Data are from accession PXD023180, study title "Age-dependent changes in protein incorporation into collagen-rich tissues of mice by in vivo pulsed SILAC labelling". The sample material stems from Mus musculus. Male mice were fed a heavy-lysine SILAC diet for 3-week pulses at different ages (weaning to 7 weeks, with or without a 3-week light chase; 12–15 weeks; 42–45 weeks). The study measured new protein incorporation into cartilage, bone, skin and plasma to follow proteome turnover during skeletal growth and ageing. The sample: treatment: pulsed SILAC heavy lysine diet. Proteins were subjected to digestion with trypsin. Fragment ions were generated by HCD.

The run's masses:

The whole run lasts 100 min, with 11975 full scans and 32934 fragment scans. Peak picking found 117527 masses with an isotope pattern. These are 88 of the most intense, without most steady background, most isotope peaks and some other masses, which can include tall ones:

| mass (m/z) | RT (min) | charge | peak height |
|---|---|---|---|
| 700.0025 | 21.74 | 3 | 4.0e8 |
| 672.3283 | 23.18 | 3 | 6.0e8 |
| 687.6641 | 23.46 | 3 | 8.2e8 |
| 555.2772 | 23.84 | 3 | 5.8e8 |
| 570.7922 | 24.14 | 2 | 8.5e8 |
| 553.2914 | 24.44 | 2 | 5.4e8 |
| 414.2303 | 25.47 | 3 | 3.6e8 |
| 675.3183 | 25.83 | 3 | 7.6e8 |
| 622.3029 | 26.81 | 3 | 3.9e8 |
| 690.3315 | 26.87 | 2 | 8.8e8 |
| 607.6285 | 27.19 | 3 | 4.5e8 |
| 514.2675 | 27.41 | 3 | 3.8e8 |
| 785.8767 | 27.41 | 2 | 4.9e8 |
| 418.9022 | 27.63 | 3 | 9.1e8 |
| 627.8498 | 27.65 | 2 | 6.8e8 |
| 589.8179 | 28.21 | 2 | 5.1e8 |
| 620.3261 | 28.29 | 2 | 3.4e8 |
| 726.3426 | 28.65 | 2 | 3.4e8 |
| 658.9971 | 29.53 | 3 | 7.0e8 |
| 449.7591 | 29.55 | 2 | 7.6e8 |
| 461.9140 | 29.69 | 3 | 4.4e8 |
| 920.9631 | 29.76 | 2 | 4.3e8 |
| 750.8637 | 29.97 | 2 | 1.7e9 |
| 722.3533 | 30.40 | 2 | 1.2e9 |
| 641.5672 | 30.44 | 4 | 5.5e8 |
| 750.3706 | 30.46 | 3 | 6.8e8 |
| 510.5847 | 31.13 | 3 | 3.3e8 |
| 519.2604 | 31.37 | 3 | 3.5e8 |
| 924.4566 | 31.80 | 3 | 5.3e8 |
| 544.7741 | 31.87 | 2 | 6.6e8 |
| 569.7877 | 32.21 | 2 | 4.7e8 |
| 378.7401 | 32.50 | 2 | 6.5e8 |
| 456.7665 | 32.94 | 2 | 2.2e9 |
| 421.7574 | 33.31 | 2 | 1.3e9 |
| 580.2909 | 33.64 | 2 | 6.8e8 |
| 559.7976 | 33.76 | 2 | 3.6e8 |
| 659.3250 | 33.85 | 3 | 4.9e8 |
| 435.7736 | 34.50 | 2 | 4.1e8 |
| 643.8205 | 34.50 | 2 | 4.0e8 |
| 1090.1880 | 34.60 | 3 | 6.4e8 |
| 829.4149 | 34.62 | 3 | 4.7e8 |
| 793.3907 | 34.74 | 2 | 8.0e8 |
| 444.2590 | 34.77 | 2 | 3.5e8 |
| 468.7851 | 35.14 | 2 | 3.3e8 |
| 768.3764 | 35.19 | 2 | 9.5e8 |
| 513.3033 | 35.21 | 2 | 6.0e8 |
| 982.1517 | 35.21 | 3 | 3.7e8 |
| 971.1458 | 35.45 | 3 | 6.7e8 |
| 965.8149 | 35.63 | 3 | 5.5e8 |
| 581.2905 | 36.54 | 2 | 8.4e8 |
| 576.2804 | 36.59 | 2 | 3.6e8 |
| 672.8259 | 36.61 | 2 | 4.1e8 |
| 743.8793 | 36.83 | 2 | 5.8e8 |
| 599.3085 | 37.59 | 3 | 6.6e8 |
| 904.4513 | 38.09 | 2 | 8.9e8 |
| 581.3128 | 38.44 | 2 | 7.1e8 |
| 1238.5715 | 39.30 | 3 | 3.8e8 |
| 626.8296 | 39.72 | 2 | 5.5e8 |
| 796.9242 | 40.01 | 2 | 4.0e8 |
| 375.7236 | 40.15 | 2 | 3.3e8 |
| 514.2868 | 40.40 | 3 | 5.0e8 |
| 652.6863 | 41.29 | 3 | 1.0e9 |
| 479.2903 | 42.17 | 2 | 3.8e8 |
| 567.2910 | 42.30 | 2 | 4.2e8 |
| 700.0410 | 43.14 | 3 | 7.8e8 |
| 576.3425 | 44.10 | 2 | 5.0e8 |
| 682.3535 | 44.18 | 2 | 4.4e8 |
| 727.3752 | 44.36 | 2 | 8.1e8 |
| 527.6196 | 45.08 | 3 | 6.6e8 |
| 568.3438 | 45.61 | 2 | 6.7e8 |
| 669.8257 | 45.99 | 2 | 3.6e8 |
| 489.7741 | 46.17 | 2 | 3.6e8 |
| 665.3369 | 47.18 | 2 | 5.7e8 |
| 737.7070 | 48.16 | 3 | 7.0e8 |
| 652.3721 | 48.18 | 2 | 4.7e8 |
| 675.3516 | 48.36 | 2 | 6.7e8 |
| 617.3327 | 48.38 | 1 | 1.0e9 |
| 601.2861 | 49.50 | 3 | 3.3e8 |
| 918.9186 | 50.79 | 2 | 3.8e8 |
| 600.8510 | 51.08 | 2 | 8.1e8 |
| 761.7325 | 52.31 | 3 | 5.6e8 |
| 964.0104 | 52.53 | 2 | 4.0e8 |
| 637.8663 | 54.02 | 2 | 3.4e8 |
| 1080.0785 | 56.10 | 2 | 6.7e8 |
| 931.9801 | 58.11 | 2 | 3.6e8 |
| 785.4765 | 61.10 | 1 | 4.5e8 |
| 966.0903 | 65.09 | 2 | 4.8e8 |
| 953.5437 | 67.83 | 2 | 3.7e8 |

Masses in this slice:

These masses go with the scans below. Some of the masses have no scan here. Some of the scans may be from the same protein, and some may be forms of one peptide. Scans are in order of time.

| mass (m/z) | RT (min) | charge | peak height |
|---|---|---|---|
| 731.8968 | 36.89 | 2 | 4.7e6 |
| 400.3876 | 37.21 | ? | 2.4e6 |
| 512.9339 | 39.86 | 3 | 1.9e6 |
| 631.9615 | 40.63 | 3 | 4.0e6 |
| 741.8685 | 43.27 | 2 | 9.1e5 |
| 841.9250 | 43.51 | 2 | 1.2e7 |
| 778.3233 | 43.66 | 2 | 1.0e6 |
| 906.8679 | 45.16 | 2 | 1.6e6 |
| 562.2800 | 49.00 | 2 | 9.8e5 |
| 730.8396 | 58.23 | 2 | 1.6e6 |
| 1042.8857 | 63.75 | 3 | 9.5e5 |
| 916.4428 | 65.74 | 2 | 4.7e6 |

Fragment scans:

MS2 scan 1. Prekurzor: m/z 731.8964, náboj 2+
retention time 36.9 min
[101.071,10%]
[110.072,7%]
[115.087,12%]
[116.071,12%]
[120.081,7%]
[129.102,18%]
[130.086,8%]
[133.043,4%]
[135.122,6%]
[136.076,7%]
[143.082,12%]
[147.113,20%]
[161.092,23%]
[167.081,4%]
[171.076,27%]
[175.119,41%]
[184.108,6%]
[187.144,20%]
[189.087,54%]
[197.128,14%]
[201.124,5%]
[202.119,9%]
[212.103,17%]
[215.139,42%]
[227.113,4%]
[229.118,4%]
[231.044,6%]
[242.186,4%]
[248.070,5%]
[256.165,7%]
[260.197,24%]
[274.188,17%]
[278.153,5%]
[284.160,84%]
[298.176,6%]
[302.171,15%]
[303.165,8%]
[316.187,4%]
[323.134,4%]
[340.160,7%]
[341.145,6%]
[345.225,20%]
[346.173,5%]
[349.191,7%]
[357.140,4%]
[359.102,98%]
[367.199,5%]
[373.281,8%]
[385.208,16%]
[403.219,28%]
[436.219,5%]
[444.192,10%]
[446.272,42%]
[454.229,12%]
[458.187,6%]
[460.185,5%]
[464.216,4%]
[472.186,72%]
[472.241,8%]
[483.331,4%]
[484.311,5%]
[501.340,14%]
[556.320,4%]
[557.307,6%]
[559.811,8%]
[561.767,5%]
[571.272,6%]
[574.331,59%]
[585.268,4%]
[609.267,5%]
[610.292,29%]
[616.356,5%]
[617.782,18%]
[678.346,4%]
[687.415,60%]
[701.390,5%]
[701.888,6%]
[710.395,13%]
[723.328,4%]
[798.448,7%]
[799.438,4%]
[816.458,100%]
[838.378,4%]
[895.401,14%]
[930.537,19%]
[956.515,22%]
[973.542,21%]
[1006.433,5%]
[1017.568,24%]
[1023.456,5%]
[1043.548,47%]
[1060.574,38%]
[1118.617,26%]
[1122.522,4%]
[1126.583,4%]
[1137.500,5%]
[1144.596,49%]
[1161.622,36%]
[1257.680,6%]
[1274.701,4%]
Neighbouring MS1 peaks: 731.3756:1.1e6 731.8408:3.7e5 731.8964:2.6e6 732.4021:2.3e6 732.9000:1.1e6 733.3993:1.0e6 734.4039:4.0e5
Ion assignments: y1 175.12, y2 274.19, y3 345.23, y4 446.27, y5 574.33, y6 687.42, y7 816.46, y8 973.54, y9 1060.57, y10 1161.62, y11 1274.70, b2 189.09, b3 302.17, b4 403.22, y5-H2O 556.32, y5-NH3 557.31, y7-H2O 798.45, y7-NH3 799.44, y8-NH3 956.52, y9-NH3 1043.55, y10-NH3 1144.60, y11-NH3 1257.68, b2-H2O 171.08, b3-H2O 284.16, b4-H2O 385.21, b5-H2O 472.24, a2 161.09, internal TI-CO 187.14, internal TI-H2O 197.13, internal TI 215.14, internal TIT-H2O 298.18, internal TIT 316.19, internal TSR[+0.9840] 346.17, Imm-Q 101.07
Best candidate: STITSR[+0.9840]EIQTAVR, probability 0.90

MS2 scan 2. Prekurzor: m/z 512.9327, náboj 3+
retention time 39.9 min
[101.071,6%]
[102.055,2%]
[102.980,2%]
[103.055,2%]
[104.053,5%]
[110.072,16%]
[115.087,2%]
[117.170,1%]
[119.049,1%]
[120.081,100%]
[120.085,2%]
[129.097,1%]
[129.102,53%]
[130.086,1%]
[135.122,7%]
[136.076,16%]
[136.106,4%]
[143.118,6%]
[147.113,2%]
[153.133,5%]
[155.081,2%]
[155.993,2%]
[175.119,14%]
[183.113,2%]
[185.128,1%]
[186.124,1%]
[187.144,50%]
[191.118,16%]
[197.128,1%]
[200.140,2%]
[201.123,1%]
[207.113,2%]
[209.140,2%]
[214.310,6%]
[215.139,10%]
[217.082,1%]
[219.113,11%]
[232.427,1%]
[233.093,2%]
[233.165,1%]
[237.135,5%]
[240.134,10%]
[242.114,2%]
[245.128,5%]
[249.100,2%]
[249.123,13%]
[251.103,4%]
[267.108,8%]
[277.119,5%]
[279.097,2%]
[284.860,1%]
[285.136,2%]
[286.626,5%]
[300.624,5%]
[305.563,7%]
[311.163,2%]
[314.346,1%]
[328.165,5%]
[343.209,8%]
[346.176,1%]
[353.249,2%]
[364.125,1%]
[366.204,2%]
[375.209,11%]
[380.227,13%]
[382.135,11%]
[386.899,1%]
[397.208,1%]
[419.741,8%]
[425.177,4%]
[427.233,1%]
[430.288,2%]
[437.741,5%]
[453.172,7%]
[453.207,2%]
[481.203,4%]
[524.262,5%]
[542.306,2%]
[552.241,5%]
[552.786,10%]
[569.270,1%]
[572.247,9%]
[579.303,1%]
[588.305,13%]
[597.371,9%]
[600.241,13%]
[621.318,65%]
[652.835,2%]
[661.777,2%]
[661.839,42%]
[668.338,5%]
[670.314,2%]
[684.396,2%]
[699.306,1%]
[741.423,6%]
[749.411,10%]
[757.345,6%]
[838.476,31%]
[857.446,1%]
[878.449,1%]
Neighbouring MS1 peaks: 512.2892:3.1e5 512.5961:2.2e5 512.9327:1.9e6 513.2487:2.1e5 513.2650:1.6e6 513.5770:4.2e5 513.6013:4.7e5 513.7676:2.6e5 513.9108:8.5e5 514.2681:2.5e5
Ion assignments: y1 153.13, y3 353.25, y5 597.37, y6 684.40, y7 741.42, y8 838.48, y8++ 419.74, b2 219.11, b5 600.24, b5++ 300.62, b6 699.31, y1-H2O 135.12, y1-NH3 136.11, a2 191.12, a5 572.25, internal PGS 242.11, internal PFT-H2O 328.17, internal PFT 346.18, internal DEH-H2O 364.13, internal DEH 382.14, internal ADEH 453.17, internal DEHV 481.20, Imm-E 102.06, Imm-H 110.07, Imm-F 120.08
Best candidate: FADEHVPGSPFTVK[+6.0201], probability 0.99

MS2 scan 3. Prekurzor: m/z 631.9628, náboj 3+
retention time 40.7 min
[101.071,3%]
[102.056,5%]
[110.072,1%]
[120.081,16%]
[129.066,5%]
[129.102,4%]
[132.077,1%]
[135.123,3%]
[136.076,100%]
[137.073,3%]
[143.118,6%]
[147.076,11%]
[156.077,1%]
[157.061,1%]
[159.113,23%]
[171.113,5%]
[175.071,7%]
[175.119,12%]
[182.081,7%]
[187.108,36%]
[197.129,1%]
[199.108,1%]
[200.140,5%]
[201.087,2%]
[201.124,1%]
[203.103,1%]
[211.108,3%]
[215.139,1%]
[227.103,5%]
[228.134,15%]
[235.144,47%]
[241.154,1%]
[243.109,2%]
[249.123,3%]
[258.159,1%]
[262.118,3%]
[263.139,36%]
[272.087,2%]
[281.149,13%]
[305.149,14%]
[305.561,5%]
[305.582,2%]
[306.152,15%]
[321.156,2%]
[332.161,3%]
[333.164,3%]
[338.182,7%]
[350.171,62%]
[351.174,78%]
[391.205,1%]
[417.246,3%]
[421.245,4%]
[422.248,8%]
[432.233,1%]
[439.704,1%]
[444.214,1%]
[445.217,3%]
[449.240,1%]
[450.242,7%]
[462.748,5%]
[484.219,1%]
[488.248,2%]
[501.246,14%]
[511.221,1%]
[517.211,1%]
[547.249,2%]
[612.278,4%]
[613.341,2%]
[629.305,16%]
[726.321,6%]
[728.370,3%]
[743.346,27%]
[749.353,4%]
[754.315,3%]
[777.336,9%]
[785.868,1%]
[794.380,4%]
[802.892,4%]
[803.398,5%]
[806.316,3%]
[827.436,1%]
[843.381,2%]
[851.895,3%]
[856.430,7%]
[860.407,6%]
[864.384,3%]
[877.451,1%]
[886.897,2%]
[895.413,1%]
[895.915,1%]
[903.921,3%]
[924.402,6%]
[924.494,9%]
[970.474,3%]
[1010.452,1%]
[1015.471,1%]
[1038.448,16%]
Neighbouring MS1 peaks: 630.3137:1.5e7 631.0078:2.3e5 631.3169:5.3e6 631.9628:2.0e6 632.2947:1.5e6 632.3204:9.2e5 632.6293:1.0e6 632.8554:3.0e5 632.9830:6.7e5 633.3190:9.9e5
Ion assignments: y1 175.12, y2 338.18, y3 501.25, y4 629.31, y5 743.35, y6 856.43, y7 970.47, y12++ 802.89, y13++ 860.41, y14++ 903.92, b2 175.07, b5 547.25, b7 777.34, b8 924.40, b9 1038.45, y2-NH3 321.16, y3-NH3 484.22, y4-NH3 612.28, y5-NH3 726.32, y12-NH3++ 794.38, y13-NH3++ 851.90, y14-NH3++ 895.41, b2-H2O 157.06, b3-H2O 272.09, a2 147.08, a9 1010.45, internal TRTE 488.25, Imm-Q 101.07, Imm-E 102.06, Imm-F 120.08, Imm-Y 136.08, y12++ isotope 803.40, y14-NH3++ isotope 895.92
Best candidate: SSDTRTEFNLNQYYR, probability 0.99

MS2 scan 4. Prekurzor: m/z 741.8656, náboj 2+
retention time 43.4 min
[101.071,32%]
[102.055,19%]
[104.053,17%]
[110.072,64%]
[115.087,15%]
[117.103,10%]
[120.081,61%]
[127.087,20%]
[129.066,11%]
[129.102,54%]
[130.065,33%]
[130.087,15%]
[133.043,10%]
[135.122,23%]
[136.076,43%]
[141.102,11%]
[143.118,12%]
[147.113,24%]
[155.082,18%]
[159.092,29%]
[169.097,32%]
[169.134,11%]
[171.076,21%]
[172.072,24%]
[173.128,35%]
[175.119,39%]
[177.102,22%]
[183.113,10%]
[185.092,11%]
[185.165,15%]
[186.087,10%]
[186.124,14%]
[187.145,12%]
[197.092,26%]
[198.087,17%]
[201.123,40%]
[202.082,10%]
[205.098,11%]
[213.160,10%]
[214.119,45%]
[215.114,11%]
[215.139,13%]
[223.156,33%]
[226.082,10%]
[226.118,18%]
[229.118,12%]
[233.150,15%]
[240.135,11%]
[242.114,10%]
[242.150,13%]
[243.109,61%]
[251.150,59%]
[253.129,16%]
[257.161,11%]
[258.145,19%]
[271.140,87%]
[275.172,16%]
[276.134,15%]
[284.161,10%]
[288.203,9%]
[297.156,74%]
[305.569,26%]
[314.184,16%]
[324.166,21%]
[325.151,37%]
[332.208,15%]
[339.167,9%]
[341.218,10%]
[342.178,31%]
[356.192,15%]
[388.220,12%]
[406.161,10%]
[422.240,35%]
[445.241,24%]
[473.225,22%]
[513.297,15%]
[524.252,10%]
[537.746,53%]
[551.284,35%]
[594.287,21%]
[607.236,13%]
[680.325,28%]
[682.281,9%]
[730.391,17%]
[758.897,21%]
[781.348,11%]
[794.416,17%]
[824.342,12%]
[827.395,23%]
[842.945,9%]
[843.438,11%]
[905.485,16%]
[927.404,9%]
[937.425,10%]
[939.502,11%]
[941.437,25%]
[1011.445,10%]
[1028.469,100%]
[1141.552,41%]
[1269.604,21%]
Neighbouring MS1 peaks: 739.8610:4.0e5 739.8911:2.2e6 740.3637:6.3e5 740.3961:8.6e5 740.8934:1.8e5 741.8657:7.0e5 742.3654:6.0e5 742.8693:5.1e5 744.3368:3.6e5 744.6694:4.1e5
Ion assignments: y1 147.11, y2 275.17, y3 422.24, y4 551.28, y5 680.33, y6 827.40, y7 941.44, y8 1028.47, y9 1141.55, y11 1269.60, b2 214.12, b3 271.14, b4 342.18, y1-H2O 129.10, y1-NH3 130.09, y2-H2O 257.16, y2-NH3 258.15, y8-NH3 1011.45, b2-NH3 197.09, b3-H2O 253.13, b4-H2O 324.17, b4-NH3 325.15, a2 186.12, a4 314.18, internal GAI 242.15, internal NGA 243.11, internal NGAI 356.19, internal FEE 406.16, Imm-Q 101.07, Imm-E 102.06, Imm-F 120.08
Best candidate: VNGAISNFEEFQK, probability 0.99

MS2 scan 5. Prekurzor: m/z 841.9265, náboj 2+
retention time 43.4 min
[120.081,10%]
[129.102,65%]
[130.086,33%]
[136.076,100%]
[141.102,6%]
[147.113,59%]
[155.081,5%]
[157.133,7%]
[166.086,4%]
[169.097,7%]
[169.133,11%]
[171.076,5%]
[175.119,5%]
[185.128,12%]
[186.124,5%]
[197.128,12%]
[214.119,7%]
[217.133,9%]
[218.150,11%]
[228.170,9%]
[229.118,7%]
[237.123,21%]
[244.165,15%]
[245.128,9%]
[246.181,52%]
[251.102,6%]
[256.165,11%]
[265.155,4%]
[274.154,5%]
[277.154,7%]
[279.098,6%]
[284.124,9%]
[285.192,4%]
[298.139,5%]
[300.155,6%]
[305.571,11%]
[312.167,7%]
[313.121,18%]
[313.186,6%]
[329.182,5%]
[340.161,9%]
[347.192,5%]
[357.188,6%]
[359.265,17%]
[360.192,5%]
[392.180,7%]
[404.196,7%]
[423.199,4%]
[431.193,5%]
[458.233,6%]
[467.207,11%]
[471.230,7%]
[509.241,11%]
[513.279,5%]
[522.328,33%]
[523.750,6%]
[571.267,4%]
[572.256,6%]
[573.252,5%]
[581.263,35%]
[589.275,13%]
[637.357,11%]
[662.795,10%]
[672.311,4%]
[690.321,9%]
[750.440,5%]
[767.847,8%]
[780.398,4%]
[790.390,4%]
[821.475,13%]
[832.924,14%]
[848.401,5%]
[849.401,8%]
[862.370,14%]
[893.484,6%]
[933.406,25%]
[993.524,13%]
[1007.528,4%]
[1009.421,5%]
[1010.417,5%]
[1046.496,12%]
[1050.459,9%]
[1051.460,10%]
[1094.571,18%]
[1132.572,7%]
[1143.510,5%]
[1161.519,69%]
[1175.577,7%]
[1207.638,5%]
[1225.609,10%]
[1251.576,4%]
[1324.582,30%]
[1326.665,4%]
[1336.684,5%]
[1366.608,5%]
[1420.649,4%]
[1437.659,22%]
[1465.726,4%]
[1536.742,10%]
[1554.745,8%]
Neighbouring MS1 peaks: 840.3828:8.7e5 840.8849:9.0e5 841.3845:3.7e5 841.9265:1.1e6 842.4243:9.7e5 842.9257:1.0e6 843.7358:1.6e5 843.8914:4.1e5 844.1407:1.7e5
Ion assignments: y1 147.11, y2 246.18, y3 359.27, y4 522.33, y5 637.36, y6 750.44, y7 821.48, y9 993.52, y10 1094.57, y11 1225.61, y12 1326.67, y15 1554.75, b2 186.12, b4 357.19, b5 458.23, b6 589.28, b7 690.32, b9 862.37, b10 933.41, b10++ 467.21, b11 1046.50, b11++ 523.75, b12 1161.52, b12++ 581.26, b13 1324.58, b13++ 662.80, b14 1437.66, b15 1536.74, y1-H2O 129.10, y1-NH3 130.09, y2-H2O 228.17, b2-NH3 169.10, b4-NH3 340.16, b6-H2O 571.27, b7-H2O 672.31, b12-H2O 1143.51, b14-NH3 1420.65, precursor-H2O++ 832.92, internal AI-CO 157.13, internal AI 185.13, internal ID 229.12, internal DY-CO 251.10, internal YL 277.15, internal DY 279.10, internal DAI 300.16, internal IDY 392.18, Imm-Y 136.08
Best candidate: KGGNTMTGDAIDYLVK, probability 0.99

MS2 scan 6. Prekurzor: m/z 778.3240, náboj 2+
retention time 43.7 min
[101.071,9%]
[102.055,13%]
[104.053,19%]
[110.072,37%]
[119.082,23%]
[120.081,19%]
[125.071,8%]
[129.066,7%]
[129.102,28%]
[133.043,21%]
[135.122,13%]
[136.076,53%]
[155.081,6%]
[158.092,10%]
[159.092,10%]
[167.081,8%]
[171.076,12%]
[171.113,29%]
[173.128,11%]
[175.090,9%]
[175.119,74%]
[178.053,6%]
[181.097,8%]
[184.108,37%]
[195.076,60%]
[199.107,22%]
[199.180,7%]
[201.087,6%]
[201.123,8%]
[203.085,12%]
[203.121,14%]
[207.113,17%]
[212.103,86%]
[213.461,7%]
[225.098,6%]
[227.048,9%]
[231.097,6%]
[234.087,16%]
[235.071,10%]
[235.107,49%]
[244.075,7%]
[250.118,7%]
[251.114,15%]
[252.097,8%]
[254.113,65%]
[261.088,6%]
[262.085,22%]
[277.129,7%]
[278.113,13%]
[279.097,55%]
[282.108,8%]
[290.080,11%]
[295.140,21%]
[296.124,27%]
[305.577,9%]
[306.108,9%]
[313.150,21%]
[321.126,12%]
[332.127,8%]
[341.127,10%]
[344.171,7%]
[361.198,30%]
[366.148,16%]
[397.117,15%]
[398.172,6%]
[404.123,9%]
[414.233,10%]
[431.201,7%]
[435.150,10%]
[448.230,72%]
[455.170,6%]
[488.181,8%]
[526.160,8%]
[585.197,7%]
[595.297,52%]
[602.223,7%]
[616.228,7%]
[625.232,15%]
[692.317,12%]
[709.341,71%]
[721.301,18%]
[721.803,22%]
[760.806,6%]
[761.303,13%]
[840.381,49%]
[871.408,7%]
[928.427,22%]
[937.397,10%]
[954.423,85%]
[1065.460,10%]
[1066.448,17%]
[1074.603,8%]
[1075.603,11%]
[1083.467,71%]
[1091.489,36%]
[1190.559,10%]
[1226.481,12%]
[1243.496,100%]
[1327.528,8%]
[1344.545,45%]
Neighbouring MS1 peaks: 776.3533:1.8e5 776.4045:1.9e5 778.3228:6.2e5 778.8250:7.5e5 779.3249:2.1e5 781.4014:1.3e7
Ion assignments: y1 175.12, y2 361.20, y3 448.23, y4 595.30, y5 709.34, y6 840.38, y7 954.42, y8 1083.47, y9 1243.50, y10 1344.55, y11++ 721.30, b2 212.10, b3 313.15, b5 602.22, y1-NH3 158.09, y2-NH3 344.17, y3-NH3 431.20, y5-NH3 692.32, y7-NH3 937.40, y8-H2O 1065.46, y8-NH3 1066.45, y9-NH3 1226.48, y10-NH3 1327.53, b2-NH3 195.08, b3-H2O 295.14, b3-NH3 296.12, b4-H2O 455.17, b5-NH3 585.20, a2 184.11, internal PT-CO 171.11, internal PT-H2O 181.10, internal PT 199.11, internal FS-CO 207.11, internal FS 235.11, internal TC[+57.0215]-H2O 244.08, internal TC[+57.0215] 262.09, internal C[+57.0215]E 290.08, internal C[+57.0215]EN 404.12, internal PTC[+57.0215]E 488.18, Imm-E 102.06, Imm-M 104.05, Imm-F 120.08, Imm-C(cam) 133.04, Imm-W 159.09, y11++ isotope 721.80
Best candidate: NPTC[+57.0215]ENMNFSWR, probability 0.99

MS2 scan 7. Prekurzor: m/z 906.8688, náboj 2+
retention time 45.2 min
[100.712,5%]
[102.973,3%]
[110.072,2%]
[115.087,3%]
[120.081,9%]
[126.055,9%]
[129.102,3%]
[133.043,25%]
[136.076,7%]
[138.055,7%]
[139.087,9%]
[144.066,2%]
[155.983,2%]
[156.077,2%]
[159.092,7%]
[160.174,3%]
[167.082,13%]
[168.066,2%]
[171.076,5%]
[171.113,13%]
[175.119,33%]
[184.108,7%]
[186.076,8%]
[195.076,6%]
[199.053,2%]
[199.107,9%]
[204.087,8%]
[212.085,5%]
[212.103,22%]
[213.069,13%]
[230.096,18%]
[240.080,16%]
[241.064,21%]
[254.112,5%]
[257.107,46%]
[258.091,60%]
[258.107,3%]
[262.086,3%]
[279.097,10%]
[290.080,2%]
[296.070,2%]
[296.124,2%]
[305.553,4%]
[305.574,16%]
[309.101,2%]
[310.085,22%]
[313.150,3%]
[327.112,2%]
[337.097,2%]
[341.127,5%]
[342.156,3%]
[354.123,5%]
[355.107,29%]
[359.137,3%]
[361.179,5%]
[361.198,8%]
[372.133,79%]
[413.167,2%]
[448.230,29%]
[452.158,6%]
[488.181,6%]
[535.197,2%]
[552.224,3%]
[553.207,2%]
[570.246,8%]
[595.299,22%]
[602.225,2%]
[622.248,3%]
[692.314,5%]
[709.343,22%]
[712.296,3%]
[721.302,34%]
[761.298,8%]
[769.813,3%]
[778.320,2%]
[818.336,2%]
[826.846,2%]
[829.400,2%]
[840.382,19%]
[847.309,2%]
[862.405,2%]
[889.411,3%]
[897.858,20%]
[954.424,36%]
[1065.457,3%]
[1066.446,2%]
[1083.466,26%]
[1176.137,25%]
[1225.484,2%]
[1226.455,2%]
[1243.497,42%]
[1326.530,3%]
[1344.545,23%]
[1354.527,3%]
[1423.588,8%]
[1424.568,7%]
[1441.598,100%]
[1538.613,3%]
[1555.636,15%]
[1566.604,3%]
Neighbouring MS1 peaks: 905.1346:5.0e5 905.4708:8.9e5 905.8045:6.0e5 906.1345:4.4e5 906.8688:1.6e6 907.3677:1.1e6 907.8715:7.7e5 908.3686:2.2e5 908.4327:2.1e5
Compared with scan 6, the neutral mass is about 257.09 Da heavier. Shared peaks include that scan's y4, y5, y6, y7, y8, y9, y10 and y11++.
Ion assignments: y1 175.12, y2 361.20, y3 448.23, y4 595.30, y5 709.34, y6 840.38, y7 954.42, y8 1083.47, y9 1243.50, y9++ 622.25, y10 1344.55, y11 1441.60, y11++ 721.30, y12 1555.64, y12++ 778.32, y13++ 826.85, b2 258.09, b3 372.13, y5-NH3 692.31, y8-H2O 1065.46, y8-NH3 1066.45, y9-H2O 1225.48, y10-H2O 1326.53, y11-H2O 1423.59, y11-NH3 1424.57, y11-H2O++ 712.30, y12-NH3 1538.61, y12-NH3++ 769.81, y13-NH3++ 818.34, b2-H2O 240.08, b3-H2O 354.12, b3-NH3 355.11, b4-NH3 452.16, b5-H2O 552.22, b5-NH3 553.21, a1 133.04, a2 230.10, precursor-H2O++ 897.86, internal PT-CO 171.11, internal PN-CO 184.11, internal PT 199.11, internal PN 212.10, internal TC[+57.0215] 262.09, internal C[+57.0215]E 290.08, internal NPT 313.15, internal PTC[+57.0215]-H2O 341.13, internal PTC[+57.0215] 359.14, internal PTC[+57.0215]E 488.18, internal PTC[+57.0215]EN 602.23, Imm-F 120.08, Imm-W 159.09
Best candidate: C[+57.0215]PNPTC[+57.0215]ENMNFSWR, probability 0.99

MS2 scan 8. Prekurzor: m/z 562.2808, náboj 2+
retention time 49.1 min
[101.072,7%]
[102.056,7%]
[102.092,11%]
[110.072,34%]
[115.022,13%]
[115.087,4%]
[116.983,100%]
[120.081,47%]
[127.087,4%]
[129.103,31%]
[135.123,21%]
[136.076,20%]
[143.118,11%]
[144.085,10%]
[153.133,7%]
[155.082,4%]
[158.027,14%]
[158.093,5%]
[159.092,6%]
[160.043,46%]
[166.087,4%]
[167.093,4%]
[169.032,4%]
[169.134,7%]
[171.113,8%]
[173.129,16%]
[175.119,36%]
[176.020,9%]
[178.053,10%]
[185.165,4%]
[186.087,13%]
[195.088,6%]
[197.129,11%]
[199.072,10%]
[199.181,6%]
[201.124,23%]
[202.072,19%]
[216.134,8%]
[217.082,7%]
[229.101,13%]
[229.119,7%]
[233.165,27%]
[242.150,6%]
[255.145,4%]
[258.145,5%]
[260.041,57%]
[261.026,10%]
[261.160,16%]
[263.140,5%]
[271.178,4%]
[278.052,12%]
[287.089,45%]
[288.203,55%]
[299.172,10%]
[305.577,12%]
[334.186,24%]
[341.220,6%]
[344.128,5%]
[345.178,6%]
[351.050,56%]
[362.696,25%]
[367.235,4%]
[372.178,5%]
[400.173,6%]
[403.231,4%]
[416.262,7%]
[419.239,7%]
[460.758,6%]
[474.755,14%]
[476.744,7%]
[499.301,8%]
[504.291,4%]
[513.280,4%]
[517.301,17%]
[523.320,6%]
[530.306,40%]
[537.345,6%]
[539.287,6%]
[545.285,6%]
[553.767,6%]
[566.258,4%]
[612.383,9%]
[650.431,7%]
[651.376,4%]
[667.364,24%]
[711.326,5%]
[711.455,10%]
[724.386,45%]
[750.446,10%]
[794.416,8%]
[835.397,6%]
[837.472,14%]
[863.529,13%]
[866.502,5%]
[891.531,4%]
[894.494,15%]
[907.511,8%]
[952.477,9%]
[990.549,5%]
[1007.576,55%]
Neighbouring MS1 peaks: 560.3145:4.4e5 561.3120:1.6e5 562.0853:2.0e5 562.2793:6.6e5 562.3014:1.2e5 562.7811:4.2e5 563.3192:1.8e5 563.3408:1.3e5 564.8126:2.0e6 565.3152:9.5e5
Ion assignments: none made
Best candidate: unknown

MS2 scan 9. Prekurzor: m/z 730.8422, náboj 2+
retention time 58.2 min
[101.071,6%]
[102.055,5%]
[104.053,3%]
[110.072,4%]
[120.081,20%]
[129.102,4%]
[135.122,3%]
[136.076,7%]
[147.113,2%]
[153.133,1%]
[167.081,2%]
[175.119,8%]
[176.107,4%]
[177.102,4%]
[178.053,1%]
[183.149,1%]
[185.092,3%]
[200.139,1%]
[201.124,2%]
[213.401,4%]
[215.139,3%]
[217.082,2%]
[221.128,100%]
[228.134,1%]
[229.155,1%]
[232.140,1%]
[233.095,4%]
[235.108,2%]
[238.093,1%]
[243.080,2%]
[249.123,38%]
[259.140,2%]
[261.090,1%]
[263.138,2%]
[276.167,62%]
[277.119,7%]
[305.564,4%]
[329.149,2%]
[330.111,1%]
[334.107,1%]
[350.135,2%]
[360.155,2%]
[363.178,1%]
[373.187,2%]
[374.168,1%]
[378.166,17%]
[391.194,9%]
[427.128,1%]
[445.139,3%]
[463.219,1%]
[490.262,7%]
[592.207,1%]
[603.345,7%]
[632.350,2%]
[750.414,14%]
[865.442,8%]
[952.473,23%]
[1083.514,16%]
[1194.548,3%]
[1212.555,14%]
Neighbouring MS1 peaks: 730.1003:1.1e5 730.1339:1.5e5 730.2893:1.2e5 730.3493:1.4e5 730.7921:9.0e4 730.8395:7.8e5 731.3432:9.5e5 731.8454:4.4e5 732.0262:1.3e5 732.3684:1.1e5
Ion assignments: y1 175.12, y2 276.17, y3 391.19, y4 490.26, y5 603.35, y6 750.41, y7 865.44, y8 952.47, y9 1083.51, y10 1212.56, b2 249.12, b3 378.17, y2-NH3 259.14, y3-H2O 373.19, y3-NH3 374.17, y10-H2O 1194.55, b3-H2O 360.16, a2 221.13, internal DT 217.08, internal EM-CO 233.10, internal EM-H2O 243.08, internal EM 261.09, internal FE 277.12, internal MSD 334.11, internal SDF 350.14, internal SDFI 463.22, Imm-E 102.06, Imm-M 104.05, Imm-F 120.08
Best candidate: TFEMSDFIVDTR, probability 0.99

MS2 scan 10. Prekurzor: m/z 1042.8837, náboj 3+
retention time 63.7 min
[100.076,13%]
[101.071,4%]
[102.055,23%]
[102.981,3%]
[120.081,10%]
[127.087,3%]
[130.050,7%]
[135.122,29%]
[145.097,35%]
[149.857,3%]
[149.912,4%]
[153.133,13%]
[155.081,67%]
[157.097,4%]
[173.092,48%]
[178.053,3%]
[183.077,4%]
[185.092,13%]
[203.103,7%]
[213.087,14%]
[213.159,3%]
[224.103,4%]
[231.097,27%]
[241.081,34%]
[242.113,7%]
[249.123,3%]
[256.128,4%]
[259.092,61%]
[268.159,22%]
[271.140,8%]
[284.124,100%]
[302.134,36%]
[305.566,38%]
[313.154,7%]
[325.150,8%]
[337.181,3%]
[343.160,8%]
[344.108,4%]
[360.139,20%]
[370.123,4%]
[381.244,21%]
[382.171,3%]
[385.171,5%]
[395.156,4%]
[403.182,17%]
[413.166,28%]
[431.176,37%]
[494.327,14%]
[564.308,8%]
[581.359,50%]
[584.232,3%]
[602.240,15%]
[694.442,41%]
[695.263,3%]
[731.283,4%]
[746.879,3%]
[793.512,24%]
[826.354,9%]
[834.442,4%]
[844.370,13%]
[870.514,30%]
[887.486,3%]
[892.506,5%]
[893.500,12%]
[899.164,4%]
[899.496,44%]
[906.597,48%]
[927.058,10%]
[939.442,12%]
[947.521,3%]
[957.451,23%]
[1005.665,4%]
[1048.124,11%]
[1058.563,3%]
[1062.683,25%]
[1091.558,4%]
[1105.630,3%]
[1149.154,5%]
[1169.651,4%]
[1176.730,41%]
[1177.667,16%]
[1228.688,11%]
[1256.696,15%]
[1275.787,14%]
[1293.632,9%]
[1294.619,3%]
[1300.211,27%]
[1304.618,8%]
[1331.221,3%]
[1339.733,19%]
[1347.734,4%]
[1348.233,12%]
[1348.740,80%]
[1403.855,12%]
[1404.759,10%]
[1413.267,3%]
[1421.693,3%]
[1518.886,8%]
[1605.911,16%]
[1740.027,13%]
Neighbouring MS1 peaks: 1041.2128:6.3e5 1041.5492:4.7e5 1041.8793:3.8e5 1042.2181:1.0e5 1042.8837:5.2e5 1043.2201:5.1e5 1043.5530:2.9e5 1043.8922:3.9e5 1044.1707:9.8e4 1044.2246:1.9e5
Ion assignments: y1 153.13, y2 268.16, y3 381.24, y4 494.33, y5 581.36, y6 694.44, y7 793.51, y8 906.60, y9 1005.67, y10 1062.68, y11 1176.73, y12 1275.79, y13 1403.86, y14 1518.89, y15 1605.91, y16 1740.03, y16++ 870.51, y17++ 927.06, y19++ 1048.12, y20++ 1105.63, y21++ 1149.15, y22++ 1177.67, y24++ 1256.70, y25++ 1300.21, y26++ 1348.74, y27++ 1413.27, b2 173.09, b3 302.13, b4 431.18, y1-H2O 135.12, y26-H2O++ 1339.73, y27-NH3++ 1404.76, b2-H2O 155.08, b3-H2O 284.12, b4-H2O 413.17, a2 145.10, a4 403.18, internal GV 157.10, internal PS 185.09, internal TE-CO 203.10, internal TE-H2O 213.09, internal VL 213.16, internal PSG-H2O 224.10, internal TE 231.10, internal EE-H2O 241.08, internal PSG 242.11, internal EE 259.09, internal VNG 271.14, internal K[+6.0201]SD 337.18, internal DQV 343.16, internal TEE 360.14, Imm-Q 101.07, Imm-E 102.06
Best candidate: ATEEPSGTGSDELIK[+6.0201]SDQVNGVLVLSLLDK[+6.0201], probability 0.99

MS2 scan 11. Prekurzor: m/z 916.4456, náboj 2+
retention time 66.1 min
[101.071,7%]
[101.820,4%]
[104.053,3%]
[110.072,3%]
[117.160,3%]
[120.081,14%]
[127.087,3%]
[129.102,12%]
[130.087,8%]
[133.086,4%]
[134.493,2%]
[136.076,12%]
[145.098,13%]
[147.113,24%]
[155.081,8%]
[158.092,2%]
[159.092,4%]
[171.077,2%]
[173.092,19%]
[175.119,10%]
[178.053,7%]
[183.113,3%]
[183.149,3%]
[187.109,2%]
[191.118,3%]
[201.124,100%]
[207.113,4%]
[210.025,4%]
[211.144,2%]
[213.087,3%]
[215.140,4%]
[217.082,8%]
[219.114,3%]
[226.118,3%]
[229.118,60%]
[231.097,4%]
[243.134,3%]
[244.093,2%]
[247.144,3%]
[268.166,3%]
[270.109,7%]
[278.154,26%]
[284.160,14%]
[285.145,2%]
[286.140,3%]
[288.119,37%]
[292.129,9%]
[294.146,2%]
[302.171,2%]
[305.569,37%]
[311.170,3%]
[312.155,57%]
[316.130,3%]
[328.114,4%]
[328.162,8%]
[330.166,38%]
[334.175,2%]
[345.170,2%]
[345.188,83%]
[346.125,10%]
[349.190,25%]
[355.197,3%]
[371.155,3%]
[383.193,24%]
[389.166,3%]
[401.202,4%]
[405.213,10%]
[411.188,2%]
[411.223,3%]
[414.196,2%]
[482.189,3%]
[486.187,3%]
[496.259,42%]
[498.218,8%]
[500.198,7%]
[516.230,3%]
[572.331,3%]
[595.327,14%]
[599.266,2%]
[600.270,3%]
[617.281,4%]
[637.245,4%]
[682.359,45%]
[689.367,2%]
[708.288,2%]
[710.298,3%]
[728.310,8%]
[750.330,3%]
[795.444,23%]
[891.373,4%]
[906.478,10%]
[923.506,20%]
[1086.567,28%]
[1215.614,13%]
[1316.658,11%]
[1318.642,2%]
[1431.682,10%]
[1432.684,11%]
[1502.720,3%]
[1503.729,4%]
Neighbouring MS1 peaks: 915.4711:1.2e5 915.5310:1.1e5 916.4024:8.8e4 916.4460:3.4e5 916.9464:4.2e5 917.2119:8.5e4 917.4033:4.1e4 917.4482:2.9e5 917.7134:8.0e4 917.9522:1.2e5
Ion assignments: y1 147.11, y2 278.15, y3 349.19, y4 496.26, y5 595.33, y6 682.36, y7 795.44, y8 923.51, y9 1086.57, y10 1215.61, y11 1316.66, y12 1431.68, y13 1502.72, b2 229.12, b3 330.17, b4 401.20, b5 516.23, b6 617.28, y1-H2O 129.10, y1-NH3 130.09, y8-NH3 906.48, b3-H2O 312.16, b4-H2O 383.19, b5-H2O 498.22, b6-H2O 599.27, b7-H2O 728.31, b8-H2O 891.37, a2 201.12, a3 302.17, internal TA-CO 145.10, internal TA-H2O 155.08, internal TA 173.09, internal SV 187.11, internal FA-CO 191.12, internal TE-H2O 213.09, internal LT 215.14, internal DT 217.08, internal FA 219.11, internal TE 231.10, internal VF 247.14, internal TAD-H2O 270.11, internal TAD 288.12, internal YQ 292.13, internal DTE-H2O 328.11, internal SVF 334.18, internal DTE 346.13, internal TADT 389.17, internal YQI 405.21, Imm-Q 101.07, Imm-M 104.05, Imm-F 120.08, Imm-Y 136.08, y12 isotope 1432.68, y13 isotope 1503.73
Best candidate: DLTADTEYQISVFAMK, probability 0.99

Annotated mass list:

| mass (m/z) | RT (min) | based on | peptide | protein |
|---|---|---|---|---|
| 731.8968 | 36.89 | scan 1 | STITSR[+0.9840]EIQTAVR | H2bc4 (or a close relative) |
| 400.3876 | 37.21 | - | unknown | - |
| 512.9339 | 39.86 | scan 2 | FADEHVPGSPFTVK[+6.0201] | Flnb |
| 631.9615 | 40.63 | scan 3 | SSDTRTEFNLNQYYR | Col12a1 |
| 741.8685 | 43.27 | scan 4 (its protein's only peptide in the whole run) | VNGAISNFEEFQK | Phex (rests on one peptide) |
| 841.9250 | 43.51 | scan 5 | KGGNTMTGDAIDYLVK | Col12a1 |
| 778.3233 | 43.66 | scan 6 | NPTC[+57.0215]ENMNFSWR | Fus |
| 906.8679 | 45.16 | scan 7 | C[+57.0215]PNPTC[+57.0215]ENMNFSWR | Fus |
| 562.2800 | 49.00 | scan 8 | unknown | - |
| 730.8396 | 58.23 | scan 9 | TFEMSDFIVDTR | Flnb |
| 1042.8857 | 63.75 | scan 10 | ATEEPSGTGSDELIK[+6.0201]SDQVNGVLVLSLLDK[+6.0201] | Cavin1 |
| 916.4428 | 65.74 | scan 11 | DLTADTEYQISVFAMK | Col12a1 |

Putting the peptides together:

- Scans 2 and 9: 2 peptides of Filamin-B (Flnb, Q80X90). These scans cover residues 2017-2028 and 2075-2088 of its 2602 residues.
- Scans 3, 5 and 11: 3 peptides of Collagen alpha-1(XII) chain (Col12a1, Q60847). These scans cover residues 185-199, 213-228 and 393-408 of its 3120 residues.
- Scans 6 and 7: 2 peptides of RNA-binding protein FUS (Fus, P56959). These scans cover residues 421-434 of its 518 residues.